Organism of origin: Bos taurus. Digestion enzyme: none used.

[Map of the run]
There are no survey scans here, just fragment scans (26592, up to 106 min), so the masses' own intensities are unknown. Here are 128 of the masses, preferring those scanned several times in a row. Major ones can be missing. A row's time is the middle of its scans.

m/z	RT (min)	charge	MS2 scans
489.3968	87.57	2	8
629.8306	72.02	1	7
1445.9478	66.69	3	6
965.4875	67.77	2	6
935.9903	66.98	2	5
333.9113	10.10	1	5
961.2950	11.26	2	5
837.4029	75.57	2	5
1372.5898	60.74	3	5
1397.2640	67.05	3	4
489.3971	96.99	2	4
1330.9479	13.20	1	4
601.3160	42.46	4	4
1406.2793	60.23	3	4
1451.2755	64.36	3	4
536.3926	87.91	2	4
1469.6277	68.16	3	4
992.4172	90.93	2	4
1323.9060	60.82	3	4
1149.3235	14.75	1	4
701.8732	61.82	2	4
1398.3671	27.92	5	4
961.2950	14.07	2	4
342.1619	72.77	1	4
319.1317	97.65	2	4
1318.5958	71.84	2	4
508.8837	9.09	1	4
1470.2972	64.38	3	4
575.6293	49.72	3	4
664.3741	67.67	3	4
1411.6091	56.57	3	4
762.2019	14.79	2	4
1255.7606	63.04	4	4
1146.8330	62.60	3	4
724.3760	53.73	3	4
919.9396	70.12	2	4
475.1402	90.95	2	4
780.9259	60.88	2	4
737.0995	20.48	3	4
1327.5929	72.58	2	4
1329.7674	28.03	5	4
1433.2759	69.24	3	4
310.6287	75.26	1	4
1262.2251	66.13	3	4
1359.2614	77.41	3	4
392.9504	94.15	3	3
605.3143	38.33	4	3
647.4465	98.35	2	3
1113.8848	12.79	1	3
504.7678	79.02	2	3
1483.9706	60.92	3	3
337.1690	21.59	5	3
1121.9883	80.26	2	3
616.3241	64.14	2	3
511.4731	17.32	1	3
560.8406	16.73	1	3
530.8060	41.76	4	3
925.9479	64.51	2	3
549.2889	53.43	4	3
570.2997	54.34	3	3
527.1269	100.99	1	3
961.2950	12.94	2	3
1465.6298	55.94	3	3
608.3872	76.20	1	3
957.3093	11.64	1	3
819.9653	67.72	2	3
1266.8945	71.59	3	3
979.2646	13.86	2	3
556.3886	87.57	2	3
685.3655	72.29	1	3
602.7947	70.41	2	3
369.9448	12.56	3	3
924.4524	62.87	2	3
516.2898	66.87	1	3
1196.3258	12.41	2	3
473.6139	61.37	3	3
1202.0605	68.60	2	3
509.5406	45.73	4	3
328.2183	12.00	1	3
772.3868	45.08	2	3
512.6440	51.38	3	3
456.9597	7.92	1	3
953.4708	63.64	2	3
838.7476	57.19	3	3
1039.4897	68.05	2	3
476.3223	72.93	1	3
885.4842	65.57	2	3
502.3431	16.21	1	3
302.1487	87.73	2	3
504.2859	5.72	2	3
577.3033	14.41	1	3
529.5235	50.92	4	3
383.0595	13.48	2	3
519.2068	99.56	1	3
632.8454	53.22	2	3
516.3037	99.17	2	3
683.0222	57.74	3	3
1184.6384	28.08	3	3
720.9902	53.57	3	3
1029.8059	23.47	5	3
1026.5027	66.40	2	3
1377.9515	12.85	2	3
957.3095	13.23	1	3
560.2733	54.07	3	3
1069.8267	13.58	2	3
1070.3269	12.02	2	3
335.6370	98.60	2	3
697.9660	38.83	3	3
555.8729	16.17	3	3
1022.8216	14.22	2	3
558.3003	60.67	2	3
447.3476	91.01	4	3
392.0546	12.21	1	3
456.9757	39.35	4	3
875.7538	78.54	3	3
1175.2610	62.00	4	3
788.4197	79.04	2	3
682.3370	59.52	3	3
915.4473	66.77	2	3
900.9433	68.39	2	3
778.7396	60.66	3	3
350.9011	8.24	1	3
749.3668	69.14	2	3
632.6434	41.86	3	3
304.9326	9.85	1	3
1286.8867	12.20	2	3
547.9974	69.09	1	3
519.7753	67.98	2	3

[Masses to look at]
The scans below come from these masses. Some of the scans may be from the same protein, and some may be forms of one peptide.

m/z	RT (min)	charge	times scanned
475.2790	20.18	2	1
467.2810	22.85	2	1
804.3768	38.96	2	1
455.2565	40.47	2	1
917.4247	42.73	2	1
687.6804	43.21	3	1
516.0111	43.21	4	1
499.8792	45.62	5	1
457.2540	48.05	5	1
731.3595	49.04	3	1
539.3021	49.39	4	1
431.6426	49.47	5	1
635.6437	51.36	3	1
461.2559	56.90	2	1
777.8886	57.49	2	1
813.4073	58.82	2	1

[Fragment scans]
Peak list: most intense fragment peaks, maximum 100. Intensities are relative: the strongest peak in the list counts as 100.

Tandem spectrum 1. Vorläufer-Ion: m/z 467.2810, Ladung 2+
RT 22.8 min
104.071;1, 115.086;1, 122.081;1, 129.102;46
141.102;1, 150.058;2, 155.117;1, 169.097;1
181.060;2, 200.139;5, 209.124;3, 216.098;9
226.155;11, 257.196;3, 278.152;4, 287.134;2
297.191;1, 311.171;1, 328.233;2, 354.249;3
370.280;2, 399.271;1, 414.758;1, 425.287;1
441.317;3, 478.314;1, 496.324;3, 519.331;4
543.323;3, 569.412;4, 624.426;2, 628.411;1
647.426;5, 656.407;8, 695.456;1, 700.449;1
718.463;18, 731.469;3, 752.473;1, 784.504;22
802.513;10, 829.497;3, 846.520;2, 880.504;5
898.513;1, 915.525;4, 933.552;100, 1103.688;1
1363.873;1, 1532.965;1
First choice: SQAKKIKM
Match confidence: 0.99
From: mRNA export factor GLE1 (GLE1, Q3ZBK7)
Marked peaks: 150.058 y1, 278.152 y2, 519.331 y4, 647.426 y5, 718.463 y6, 846.520 y7, 216.098 b2, 287.134 b3, 543.323 b5, 656.407 b6, 784.504 b7, 829.497 y7-NH3, 628.411 a6, 933.552 precursor, 328.233 int AKK, 370.280 int KKI, 441.317 int AKKI

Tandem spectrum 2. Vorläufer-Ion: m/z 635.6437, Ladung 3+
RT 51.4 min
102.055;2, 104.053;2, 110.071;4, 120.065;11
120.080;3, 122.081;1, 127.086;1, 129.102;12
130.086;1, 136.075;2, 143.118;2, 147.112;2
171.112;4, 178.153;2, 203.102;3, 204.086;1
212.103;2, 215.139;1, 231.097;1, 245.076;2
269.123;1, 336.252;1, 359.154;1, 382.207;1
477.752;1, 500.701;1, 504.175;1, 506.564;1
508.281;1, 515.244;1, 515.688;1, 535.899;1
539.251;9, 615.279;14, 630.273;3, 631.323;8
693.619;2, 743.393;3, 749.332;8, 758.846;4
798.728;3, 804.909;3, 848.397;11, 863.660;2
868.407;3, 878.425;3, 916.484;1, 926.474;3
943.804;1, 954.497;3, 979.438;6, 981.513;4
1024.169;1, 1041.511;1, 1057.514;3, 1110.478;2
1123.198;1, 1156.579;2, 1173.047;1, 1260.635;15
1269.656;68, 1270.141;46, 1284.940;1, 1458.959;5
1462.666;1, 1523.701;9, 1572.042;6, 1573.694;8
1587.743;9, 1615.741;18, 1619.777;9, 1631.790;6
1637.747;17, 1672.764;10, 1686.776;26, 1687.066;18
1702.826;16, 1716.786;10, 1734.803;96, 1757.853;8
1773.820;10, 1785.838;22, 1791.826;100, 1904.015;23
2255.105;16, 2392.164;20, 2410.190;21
First choice: LGPNGLDKMMVDKDGDVT
Match confidence: 0.99
From: T-complex protein 1 subunit epsilon (CCT5, F1MWD3)
Marked peaks: 120.065 y1, 749.332 y7, 848.397 y8, 979.438 y9, 1110.478 y10, 1523.701 y14, 1637.747 y15, 1734.803 y16, 1791.826 y17, 171.112 b2, 382.207 b4, 926.474 b9, 1057.514 b10, 1156.579 b11, 1686.776 b16, 1785.838 b17, 102.055 y1-H2O, 1716.786 y16-H2O, 1773.820 y17-H2O, 143.118 a2, 1757.853 a17, 212.103 int PN, 269.123 int GPN, 359.154 int DKD, 104.053 M immonium

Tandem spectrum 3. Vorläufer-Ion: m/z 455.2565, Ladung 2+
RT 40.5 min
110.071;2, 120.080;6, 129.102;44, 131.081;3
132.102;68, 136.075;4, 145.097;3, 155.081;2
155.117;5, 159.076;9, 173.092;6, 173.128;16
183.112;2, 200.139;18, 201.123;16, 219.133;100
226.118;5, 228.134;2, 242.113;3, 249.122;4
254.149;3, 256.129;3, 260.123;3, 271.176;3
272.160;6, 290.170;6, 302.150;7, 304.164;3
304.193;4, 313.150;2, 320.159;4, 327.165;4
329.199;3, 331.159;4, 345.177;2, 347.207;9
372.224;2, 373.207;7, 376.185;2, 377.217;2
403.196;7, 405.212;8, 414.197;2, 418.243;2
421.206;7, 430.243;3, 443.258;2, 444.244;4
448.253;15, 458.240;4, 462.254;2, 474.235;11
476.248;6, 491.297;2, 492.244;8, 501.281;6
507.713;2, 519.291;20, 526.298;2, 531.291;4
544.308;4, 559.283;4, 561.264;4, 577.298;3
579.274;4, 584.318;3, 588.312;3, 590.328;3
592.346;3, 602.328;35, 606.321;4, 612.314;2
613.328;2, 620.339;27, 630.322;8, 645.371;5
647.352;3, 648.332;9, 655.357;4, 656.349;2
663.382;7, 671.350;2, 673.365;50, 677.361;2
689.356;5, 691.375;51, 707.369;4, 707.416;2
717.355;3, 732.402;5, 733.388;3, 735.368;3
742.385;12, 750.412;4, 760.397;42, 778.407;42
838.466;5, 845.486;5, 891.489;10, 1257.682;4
First choice: AKFTATASL
Match confidence: 0.99
From: 26S proteasome non-ATPase regulatory subunit 1 (PSMD1, A0AAA9TQK0)
Marked peaks: 132.102 y1, 219.133 y2, 290.170 y3, 462.254 y5, 838.466 y8, 200.139 b2, 347.207 b3, 448.253 b4, 519.291 b5, 620.339 b6, 691.375 b7, 778.407 b8, 201.123 y2-H2O, 272.160 y3-H2O, 373.207 y4-H2O, 444.244 y5-H2O, 183.112 b2-NH3, 329.199 b3-H2O, 430.243 b4-H2O, 501.281 b5-H2O, 602.328 b6-H2O, 673.365 b7-H2O, 760.397 b8-H2O, 491.297 a5, 592.346 a6, 663.382 a7, 750.412 a8, 131.081 int AS-CO, 145.097 int TA-CO, 155.081 int TA-H2O, 159.076 int AS, 173.092 int TA, 242.113 int TAS-H2O, 249.122 int FT, 260.123 int TAS, 302.150 int FTA-H2O, 320.159 int FTA, 331.159 int ATAS, 345.177 int TATA, 377.217 int KFT, 421.206 int FTAT, 120.080 F immonium

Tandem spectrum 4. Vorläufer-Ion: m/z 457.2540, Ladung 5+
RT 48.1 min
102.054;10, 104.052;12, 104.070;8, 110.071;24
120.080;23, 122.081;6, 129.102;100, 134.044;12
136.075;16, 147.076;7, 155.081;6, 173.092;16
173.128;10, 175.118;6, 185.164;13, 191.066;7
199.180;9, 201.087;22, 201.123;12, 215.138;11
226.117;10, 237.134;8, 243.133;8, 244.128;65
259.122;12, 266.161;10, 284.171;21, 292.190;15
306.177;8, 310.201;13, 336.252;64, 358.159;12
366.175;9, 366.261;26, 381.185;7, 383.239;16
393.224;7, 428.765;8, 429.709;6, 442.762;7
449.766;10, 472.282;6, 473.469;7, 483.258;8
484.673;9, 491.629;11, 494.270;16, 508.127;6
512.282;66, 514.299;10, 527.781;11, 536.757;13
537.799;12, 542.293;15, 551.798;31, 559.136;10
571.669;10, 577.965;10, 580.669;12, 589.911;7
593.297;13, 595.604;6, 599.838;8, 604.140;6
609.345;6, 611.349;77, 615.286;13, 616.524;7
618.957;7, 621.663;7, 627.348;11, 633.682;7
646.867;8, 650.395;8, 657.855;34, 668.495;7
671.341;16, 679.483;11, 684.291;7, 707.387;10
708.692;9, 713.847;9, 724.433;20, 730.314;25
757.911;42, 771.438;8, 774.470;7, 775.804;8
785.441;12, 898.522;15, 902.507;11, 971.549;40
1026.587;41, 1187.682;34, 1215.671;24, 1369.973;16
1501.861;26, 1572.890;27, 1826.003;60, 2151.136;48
First choice: LEDTKLIKGVIVDKDFSHPQ
Match confidence: 0.99
From: T-complex protein 1 subunit epsilon (CCT5, F1MWD3)
Marked peaks: 147.076 y1, 244.128 y2, 381.185 y3, 615.286 y5, 730.314 y6, 429.709 y7^2, 536.757 y9^2, 593.297 y10^2, 671.341 y12^2, 243.133 b2, 358.159 b3, 226.117 y2-H2O, 2151.136 y19-H2O, 215.138 a2, 102.054 E immonium, 110.071 H immonium, 120.080 F immonium
Apparently also in the isolation window: AENKKSLLSMLVEVHK (4+, m/z 457.26): 201.087 b2, 284.171 y2, 383.239 y3, 512.282 y4, 611.349 y5, 724.433 y6, 771.438 b7, 971.549 b9, 1215.671 b11

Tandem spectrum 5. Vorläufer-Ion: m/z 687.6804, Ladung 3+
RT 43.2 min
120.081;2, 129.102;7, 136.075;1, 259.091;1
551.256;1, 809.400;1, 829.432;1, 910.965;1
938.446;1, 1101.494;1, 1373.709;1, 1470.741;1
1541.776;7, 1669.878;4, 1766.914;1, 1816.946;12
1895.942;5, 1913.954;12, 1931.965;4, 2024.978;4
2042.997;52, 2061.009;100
First choice: EDFKALQKYEKEKFEE
Match confidence: 0.99
From: T-complex protein 1 subunit epsilon (CCT5, F1MWD3)
Marked peaks: 809.400 y6, 938.446 y7, 551.256 y8^2, 1470.741 y11, 1541.776 y12, 1669.878 y13, 1816.946 y14, 1931.965 y15, 1913.954 b15, 259.091 y2-H2O, 1766.914 b14-H2O, 1895.942 b15-H2O, 2061.009 precursor, 120.081 F immonium, 136.075 Y immonium

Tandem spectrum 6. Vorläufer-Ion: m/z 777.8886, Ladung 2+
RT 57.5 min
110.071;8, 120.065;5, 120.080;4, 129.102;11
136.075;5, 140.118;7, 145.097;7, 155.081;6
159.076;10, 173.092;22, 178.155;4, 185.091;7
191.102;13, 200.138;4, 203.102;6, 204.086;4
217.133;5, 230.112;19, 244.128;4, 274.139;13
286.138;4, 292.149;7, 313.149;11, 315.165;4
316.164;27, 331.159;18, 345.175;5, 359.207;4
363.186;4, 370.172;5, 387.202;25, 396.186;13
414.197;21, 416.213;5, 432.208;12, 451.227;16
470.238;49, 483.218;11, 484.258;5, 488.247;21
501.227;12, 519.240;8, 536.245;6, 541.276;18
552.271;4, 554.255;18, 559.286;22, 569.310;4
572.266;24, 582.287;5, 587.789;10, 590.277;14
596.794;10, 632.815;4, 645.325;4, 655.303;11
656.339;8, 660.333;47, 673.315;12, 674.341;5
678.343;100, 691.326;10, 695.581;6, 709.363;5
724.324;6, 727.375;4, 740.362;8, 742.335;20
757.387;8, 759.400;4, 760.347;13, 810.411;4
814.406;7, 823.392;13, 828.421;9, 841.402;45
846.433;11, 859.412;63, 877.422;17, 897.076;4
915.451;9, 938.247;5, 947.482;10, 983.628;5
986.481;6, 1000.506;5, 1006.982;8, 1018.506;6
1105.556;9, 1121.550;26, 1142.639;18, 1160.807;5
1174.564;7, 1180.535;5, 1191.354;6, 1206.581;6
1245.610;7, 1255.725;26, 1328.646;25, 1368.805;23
First choice: SAATTSATSVPFAATAT
Match confidence: 0.99
From: Muscleblind like splicing regulator 1 (MBNL1, A0A3Q1MEJ9)
Marked peaks: 120.065 y1, 191.102 y2, 292.149 y3, 363.186 y4, 678.343 y7, 159.076 b2, 230.112 b3, 331.159 b4, 432.208 b5, 519.240 b6, 590.277 b7, 691.326 b8, 877.422 b10, 1121.550 b12, 173.092 y2-H2O, 274.139 y3-H2O, 345.175 y4-H2O, 416.213 y5-H2O, 660.333 y7-H2O, 759.400 y8-H2O, 846.433 y9-H2O, 947.482 y10-H2O, 1105.556 y12-H2O, 313.149 b4-H2O, 414.197 b5-H2O, 501.227 b6-H2O, 572.266 b7-H2O, 673.315 b8-H2O, 760.347 b9-H2O, 859.412 b10-H2O, 1174.564 b13-H2O, 1245.610 b14-H2O, 185.091 int TT-H2O, 203.102 int TT, 244.128 int AAT, 315.165 int AATA, 316.164 int PFA, 387.202 int PFAA, 488.247 int PFAAT, 559.286 int PFAATA, 120.080 F immonium

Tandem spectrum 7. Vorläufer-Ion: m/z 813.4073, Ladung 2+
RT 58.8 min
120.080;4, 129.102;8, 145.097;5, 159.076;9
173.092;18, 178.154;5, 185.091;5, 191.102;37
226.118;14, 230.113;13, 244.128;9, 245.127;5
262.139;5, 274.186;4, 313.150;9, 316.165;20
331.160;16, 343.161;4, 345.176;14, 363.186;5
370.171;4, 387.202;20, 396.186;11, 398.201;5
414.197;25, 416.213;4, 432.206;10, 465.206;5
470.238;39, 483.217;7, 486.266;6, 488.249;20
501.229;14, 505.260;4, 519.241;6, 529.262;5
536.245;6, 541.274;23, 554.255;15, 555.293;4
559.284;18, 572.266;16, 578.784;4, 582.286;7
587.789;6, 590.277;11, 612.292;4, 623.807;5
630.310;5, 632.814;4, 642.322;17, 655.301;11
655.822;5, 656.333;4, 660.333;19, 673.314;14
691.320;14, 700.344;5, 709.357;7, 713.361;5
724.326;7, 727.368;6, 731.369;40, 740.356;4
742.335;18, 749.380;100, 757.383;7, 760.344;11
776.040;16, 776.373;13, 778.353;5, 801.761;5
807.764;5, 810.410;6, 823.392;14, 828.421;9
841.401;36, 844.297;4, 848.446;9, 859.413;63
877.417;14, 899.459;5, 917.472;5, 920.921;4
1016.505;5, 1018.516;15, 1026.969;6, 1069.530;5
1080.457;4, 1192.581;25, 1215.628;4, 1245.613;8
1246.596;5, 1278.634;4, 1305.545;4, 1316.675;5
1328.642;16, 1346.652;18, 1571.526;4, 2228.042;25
Against scan 6, this peptide measures about 71.04 Da heavier. Shared peaks include scan 6's b2, b3, b4, b5, b6, b7, b8 and b10. Shifted by that mass: scan 6's b12 to 1192.581 (b13 here), y1 to 191.102 (y2 here), y2 to 262.139 (y3 here), y3 to 363.186 (y4 here), y7 to 749.380 (y8 here).
First choice: SAATTSATSVPFAATATA
Match confidence: 0.99
From: Muscleblind like splicing regulator 1 (MBNL1, A0A3Q1MEJ9)
Marked peaks: 191.102 y2, 262.139 y3, 363.186 y4, 505.260 y6, 749.380 y8, 848.446 y9, 159.076 b2, 230.113 b3, 331.160 b4, 432.206 b5, 519.241 b6, 590.277 b7, 691.320 b8, 778.353 b9, 877.417 b10, 1192.581 b13, 173.092 y2-H2O, 244.128 y3-H2O, 345.176 y4-H2O, 416.213 y5-H2O, 731.369 y8-H2O, 917.472 y10-H2O, 1018.516 y11-H2O, 313.150 b4-H2O, 414.197 b5-H2O, 501.229 b6-H2O, 572.266 b7-H2O, 673.314 b8-H2O, 760.344 b9-H2O, 859.413 b10-H2O, 1245.613 b14-H2O, 1346.652 b15-H2O, 245.127 int PF, 316.165 int PFA, 387.202 int PFAA, 488.249 int PFAAT, 559.284 int PFAATA, 120.080 F immonium

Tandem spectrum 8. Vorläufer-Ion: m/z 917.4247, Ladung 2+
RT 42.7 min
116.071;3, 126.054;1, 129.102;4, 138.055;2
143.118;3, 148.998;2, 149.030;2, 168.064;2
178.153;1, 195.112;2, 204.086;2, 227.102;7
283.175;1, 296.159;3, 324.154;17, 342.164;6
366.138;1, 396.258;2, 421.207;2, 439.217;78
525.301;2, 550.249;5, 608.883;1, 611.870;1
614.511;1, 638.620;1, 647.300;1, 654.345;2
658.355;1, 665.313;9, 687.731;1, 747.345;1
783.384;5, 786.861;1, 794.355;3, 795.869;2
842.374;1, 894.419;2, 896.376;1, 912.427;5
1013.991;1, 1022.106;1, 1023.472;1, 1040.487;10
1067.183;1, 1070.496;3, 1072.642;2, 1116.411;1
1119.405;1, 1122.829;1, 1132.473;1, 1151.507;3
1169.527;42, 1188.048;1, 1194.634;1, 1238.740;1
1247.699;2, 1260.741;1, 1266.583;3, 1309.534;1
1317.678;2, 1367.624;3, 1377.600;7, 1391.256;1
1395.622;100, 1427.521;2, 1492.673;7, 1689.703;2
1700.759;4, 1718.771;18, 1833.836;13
First choice: GPKIEEEEQEPEPPEP
Match confidence: 0.99
From: 26S proteasome non-ATPase regulatory subunit 1 (PSMD1, A0AAA9TQK0)
Marked peaks: 116.071 y1, 342.164 y3, 439.217 y4, 665.313 y6, 794.355 y7, 1309.534 y11, 283.175 b3, 396.258 b4, 525.301 b5, 654.345 b6, 783.384 b7, 912.427 b8, 1040.487 b9, 1169.527 b10, 1266.583 b11, 1395.622 b12, 1492.673 b13, 1718.771 b15, 227.102 y2-H2O, 324.154 y3-H2O, 421.207 y4-H2O, 550.249 y5-H2O, 647.300 y6-H2O, 894.419 b8-H2O, 1151.507 b10-H2O, 1377.600 b12-H2O, 786.861 b14-NH3^2, 1700.759 b15-H2O, 1367.624 a12, 1833.836 precursor, 195.112 int PP

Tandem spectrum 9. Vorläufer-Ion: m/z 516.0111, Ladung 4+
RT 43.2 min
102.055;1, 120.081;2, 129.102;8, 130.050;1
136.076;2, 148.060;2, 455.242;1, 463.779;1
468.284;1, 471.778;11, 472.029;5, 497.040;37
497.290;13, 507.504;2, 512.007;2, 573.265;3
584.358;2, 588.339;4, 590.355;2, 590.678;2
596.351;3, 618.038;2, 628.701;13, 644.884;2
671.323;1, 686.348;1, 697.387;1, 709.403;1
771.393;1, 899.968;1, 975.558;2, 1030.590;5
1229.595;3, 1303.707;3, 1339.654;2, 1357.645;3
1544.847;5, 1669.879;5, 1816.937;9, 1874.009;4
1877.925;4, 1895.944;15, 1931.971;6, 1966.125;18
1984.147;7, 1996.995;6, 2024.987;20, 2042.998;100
Same neutral mass as scan 5, at another charge and at about the same time. The peaks in common include that scan's y13, y14 and y15.
First choice: EDFKALQKYEKEKFEE
Match confidence: 0.90
From: T-complex protein 1 subunit epsilon (CCT5, F1MWD3)
Marked peaks: 148.060 y1, 1229.595 y9, 1357.645 y10, 771.393 y12^2, 1669.879 y13, 1816.937 y14, 1931.971 y15, 130.050 y1-H2O, 1339.654 y10-H2O, 899.968 y14-H2O^2, 573.265 b5-H2O, 686.348 b6-H2O, 1895.944 b15-H2O, 102.055 a1, 120.081 F immonium, 136.076 Y immonium

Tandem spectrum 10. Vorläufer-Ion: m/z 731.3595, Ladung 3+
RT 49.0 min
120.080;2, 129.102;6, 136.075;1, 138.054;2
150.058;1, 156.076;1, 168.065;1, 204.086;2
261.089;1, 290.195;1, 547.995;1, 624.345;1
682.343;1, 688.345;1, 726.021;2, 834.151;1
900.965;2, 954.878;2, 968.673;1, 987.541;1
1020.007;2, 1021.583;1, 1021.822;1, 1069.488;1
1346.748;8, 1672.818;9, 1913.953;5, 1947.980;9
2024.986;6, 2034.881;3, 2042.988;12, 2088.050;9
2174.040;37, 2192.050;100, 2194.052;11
Against scan 5, this peptide measures about 131.04 Da heavier. The peaks in common include that scan's b15. Shifted by that mass: that scan's y7 to 1069.488 (y8 here), y12 to 1672.818 (y13 here), y14 to 1947.980 (y15 here).
First choice: EDFKALQKYEKEKFEEM
Match confidence: 0.90
From: T-complex protein 1 subunit epsilon (CCT5, F1MWD3)
Marked peaks: 150.058 y1, 1069.488 y8, 1672.818 y13, 900.965 y14^2, 1947.980 y15, 688.345 y16^3, 1913.953 b15, 2042.988 b16, 261.089 y2-H2O, 682.343 b11-NH3^2, 2024.986 b16-H2O, 2192.050 precursor, 120.080 F immonium, 136.075 Y immonium

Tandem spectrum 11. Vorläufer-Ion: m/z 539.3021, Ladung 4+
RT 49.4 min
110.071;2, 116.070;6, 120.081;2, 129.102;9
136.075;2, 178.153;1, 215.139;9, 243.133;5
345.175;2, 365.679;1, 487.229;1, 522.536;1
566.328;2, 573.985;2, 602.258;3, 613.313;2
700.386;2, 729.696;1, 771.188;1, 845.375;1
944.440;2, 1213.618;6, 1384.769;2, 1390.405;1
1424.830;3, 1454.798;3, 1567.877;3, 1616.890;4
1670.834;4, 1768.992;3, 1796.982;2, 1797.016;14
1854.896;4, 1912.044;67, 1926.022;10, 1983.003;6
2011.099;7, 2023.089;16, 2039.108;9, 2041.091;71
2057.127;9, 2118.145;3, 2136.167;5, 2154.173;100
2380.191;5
Compared with scan 4, this peptide measures about 128.05 Da lighter. Recurring here: that scan's b2. Shifted by that mass, divided by the ion's charge: that scan's y2 to 116.070 (y1 here), y5 to 487.229 (y4 here), y6 to 602.258 (y5 here), y7^2 to 365.679 (y6^2 here).
First choice: LEDTKLIKGVIVDKDFSHP
Match confidence: 0.99
From: T-complex protein 1 subunit epsilon (CCT5, F1MWD3)
Marked peaks: 116.070 y1, 487.229 y4, 602.258 y5, 365.679 y6^2, 845.375 y7, 944.440 y8, 1213.618 y11, 1454.798 y13, 1567.877 y14, 1797.016 y16, 1912.044 y17, 2041.091 y18, 243.133 b2, 700.386 b6, 1424.830 b13, 2039.108 b18, 2023.089 y18-H2O, 215.139 a2, 2154.173 precursor, 345.175 int DTK, 110.071 H immonium, 120.081 F immonium

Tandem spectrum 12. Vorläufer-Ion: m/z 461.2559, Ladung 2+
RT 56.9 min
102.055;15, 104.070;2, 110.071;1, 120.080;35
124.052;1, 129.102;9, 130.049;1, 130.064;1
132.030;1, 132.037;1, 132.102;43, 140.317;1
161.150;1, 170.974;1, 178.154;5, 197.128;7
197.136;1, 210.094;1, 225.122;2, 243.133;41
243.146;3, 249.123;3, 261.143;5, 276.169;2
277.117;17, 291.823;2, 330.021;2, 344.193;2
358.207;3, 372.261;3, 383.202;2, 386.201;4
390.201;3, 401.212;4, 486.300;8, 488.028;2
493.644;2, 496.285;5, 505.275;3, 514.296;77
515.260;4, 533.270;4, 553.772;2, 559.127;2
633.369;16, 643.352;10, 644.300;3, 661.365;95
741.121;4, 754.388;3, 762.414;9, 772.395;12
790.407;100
First choice: KGGTGLFEL
Match confidence: 0.95
From: DNA-directed RNA polymerase subunit (POLR1A, E1BIX2)
Marked peaks: 132.102 y1, 261.143 y2, 243.146 b3, 344.193 b4, 401.212 b5, 514.296 b6, 661.365 b7, 790.407 b8, 243.133 y2-H2O, 390.201 y3-H2O, 383.202 b5-H2O, 496.285 b6-H2O, 643.352 b7-H2O, 772.395 b8-H2O, 486.300 a6, 633.369 a7, 762.414 a8, 249.123 int FE-CO, 277.117 int FE, 102.055 E immonium, 120.080 F immonium

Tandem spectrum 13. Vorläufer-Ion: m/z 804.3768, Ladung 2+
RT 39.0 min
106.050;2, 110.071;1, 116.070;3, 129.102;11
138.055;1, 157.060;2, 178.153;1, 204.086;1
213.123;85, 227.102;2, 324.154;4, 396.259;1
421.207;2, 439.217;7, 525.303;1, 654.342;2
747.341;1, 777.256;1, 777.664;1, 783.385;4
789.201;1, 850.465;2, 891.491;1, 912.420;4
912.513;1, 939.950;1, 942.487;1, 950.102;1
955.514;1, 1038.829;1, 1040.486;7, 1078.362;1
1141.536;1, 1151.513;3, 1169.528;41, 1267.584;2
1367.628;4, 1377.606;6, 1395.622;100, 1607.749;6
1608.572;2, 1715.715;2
Relative to scan 8, the neutral mass is about 226.10 Da lighter. Recurring here: scan 8's b5, b6, b7, b8, b9, b10, b12 and y1. Shifted by that mass: scan 8's y4 to 213.123 (y2 here), y6 to 439.217 (y4 here).
First choice: GPKIEEEEQEPEPP
Match confidence: 0.99
From: 26S proteasome non-ATPase regulatory subunit 1 (PSMD1, A0AAA9TQK0)
Marked peaks: 116.070 y1, 213.123 y2, 439.217 y4, 396.259 b4, 525.303 b5, 654.342 b6, 783.385 b7, 912.420 b8, 1040.486 b9, 1169.528 b10, 1395.622 b12, 324.154 y3-H2O, 421.207 y4-H2O, 1151.513 b10-H2O, 1377.606 b12-H2O, 1141.536 a10, 1367.628 a12, 227.102 int EP

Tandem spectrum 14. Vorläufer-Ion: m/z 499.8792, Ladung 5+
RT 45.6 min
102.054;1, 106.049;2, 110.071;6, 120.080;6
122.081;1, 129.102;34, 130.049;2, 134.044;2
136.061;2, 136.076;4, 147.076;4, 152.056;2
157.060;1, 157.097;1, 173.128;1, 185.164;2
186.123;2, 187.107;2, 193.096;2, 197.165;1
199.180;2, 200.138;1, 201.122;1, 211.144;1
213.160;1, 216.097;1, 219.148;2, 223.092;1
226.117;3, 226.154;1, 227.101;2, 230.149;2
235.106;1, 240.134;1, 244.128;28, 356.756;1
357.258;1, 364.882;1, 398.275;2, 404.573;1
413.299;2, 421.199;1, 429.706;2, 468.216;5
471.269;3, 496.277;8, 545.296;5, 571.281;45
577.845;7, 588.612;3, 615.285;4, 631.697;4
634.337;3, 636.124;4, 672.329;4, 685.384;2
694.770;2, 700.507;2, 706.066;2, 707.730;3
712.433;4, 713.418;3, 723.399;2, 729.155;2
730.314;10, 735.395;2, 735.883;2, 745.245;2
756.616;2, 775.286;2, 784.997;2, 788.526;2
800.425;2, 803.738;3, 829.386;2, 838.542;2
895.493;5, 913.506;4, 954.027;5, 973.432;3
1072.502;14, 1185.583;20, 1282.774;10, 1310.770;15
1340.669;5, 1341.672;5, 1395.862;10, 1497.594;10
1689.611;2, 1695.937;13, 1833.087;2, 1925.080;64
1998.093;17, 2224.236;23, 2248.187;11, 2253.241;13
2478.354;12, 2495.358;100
Relative to scan 4, this peptide measures about 213.13 Da heavier. The peaks in common include scan 4's y1, y2, y5, y6 and y7^2. Moved by the same mass: scan 4's b3 to 571.281 (b5 here).
First choice: GRLEDTKLIKGVIVDKDFSHPQ
Match confidence: 0.99
From: T-complex protein 1 subunit epsilon (CCT5, F1MWD3)
Marked peaks: 147.076 y1, 244.128 y2, 468.216 y4, 615.285 y5, 730.314 y6, 429.706 y7^2, 973.432 y8, 1072.502 y9, 1185.583 y10, 1341.672 y12, 735.395 y13^2, 1695.937 y15, 1925.080 y17, 571.281 b5, 672.329 b6, 800.425 b7, 913.506 b8, 577.845 b10^2, 404.573 b11^3, 1310.770 b12, 712.433 b13^2, 130.049 y1-NH3, 226.117 y2-H2O, 227.101 y2-NH3, 421.199 y7-NH3^2, 895.493 b8-H2O, 1282.774 a12, 496.277 precursor-H2O^5, 2495.358 precursor, 129.102 int GV-CO, 157.097 int GV, 185.164 int VI-CO, 186.123 int KG, 213.160 int VI, 230.149 int TK, 235.106 int FS, 398.275 int IKGV, 102.054 E immonium, 110.071 H immonium, 120.080 F immonium

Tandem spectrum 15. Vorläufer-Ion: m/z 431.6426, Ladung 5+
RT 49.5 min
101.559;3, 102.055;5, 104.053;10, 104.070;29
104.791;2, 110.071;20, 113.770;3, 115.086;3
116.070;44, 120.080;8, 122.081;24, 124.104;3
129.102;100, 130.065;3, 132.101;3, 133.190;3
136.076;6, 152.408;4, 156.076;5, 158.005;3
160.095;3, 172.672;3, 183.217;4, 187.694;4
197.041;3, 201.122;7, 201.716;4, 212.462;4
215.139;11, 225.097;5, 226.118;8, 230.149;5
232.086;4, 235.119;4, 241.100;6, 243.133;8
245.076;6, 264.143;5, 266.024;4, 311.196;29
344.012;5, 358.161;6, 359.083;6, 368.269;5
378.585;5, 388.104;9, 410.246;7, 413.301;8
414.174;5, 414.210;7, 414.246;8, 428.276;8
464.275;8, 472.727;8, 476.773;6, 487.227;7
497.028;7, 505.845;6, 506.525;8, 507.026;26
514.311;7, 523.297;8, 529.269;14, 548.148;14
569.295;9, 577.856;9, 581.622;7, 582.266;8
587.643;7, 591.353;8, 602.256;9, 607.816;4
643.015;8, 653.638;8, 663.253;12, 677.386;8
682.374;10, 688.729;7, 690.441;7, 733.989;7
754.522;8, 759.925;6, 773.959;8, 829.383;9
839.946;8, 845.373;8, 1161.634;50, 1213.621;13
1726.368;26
The same neutral mass as scan 11, in a different charge state and at about the same time. Recurring here: scan 11's b2, y1, y4, y5, y7 and y11.
First choice: LEDTKLIKGVIVDKDFSHP
Match confidence: 0.99
From: T-complex protein 1 subunit epsilon (CCT5, F1MWD3)
Marked peaks: 116.070 y1, 487.227 y4, 602.256 y5, 845.373 y7, 472.727 y8^2, 529.269 y9^2, 1213.621 y11, 523.297 y14^3, 243.133 b2, 358.161 b3, 235.119 y2-H2O, 569.295 b5-H2O, 682.374 b6-H2O, 215.139 a2, 102.055 E immonium, 110.071 H immonium, 120.080 F immonium

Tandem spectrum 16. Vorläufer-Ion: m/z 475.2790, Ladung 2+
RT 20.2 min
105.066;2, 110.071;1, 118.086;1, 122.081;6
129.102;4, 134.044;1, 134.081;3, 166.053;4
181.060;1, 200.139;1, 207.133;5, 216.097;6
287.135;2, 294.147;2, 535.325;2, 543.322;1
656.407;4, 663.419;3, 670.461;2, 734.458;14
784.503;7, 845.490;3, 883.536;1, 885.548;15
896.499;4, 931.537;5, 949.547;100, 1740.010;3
Relative to scan 1, this peptide measures about 16.00 Da heavier. Shared peaks include that scan's b2, b3, b5, b6 and b7. Moved by the same mass: that scan's y1 to 166.053, y2 to 294.147, y4 to 535.325, y5 to 663.419, y6 to 734.458.
First choice: SQAKKIKM(+15.99)
Match confidence: 0.98
From: mRNA export factor GLE1 (GLE1, Q3ZBK7)
Marked peaks: 166.053 y1, 294.147 y2, 535.325 y4, 663.419 y5, 734.458 y6, 216.097 b2, 287.135 b3, 543.322 b5, 656.407 b6, 784.503 b7, 670.461 y6-CH4SO, 845.490 y7-NH3, 949.547 precursor

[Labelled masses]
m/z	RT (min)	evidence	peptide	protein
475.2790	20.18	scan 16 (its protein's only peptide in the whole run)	SQAKKIKM(+15.99)	GLE1 (rests on one peptide)
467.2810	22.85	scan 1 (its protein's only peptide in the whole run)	SQAKKIKM	GLE1 (rests on one peptide)
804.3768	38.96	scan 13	GPKIEEEEQEPEPP	PSMD1
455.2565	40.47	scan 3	AKFTATASL	PSMD1
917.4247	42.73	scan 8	GPKIEEEEQEPEPPEP	PSMD1
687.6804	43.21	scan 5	EDFKALQKYEKEKFEE	CCT5
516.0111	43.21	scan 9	EDFKALQKYEKEKFEE	CCT5
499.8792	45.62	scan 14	GRLEDTKLIKGVIVDKDFSHPQ	CCT5
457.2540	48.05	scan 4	LEDTKLIKGVIVDKDFSHPQ	CCT5
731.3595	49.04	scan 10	EDFKALQKYEKEKFEEM	CCT5
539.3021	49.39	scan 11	LEDTKLIKGVIVDKDFSHP	CCT5
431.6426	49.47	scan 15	LEDTKLIKGVIVDKDFSHP	CCT5
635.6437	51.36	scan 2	LGPNGLDKMMVDKDGDVT	CCT5
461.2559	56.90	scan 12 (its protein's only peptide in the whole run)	KGGTGLFEL	POLR1A (rests on one peptide)
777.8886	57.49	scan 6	SAATTSATSVPFAATAT	MBNL1
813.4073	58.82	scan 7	SAATTSATSVPFAATATA	MBNL1

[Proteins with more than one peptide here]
- Scans 2, 4, 5, 9, 10, 11, 14 and 15: 6 peptides of T-complex protein 1 subunit epsilon (CCT5, F1MWD3). These scans cover residues 52-69, 217-238 and 272-288 of its 541 residues.
- Scans 3, 8 and 13: 3 peptides of 26S proteasome non-ATPase regulatory subunit 1 (PSMD1, A0AAA9TQK0). These scans cover residues 407-415 and 939-954 of its 960 residues.
- Scans 6 and 7: 2 peptides of Muscleblind like splicing regulator 1 (MBNL1, A0A3Q1MEJ9). These scans cover residues 399-416 of its 436 residues.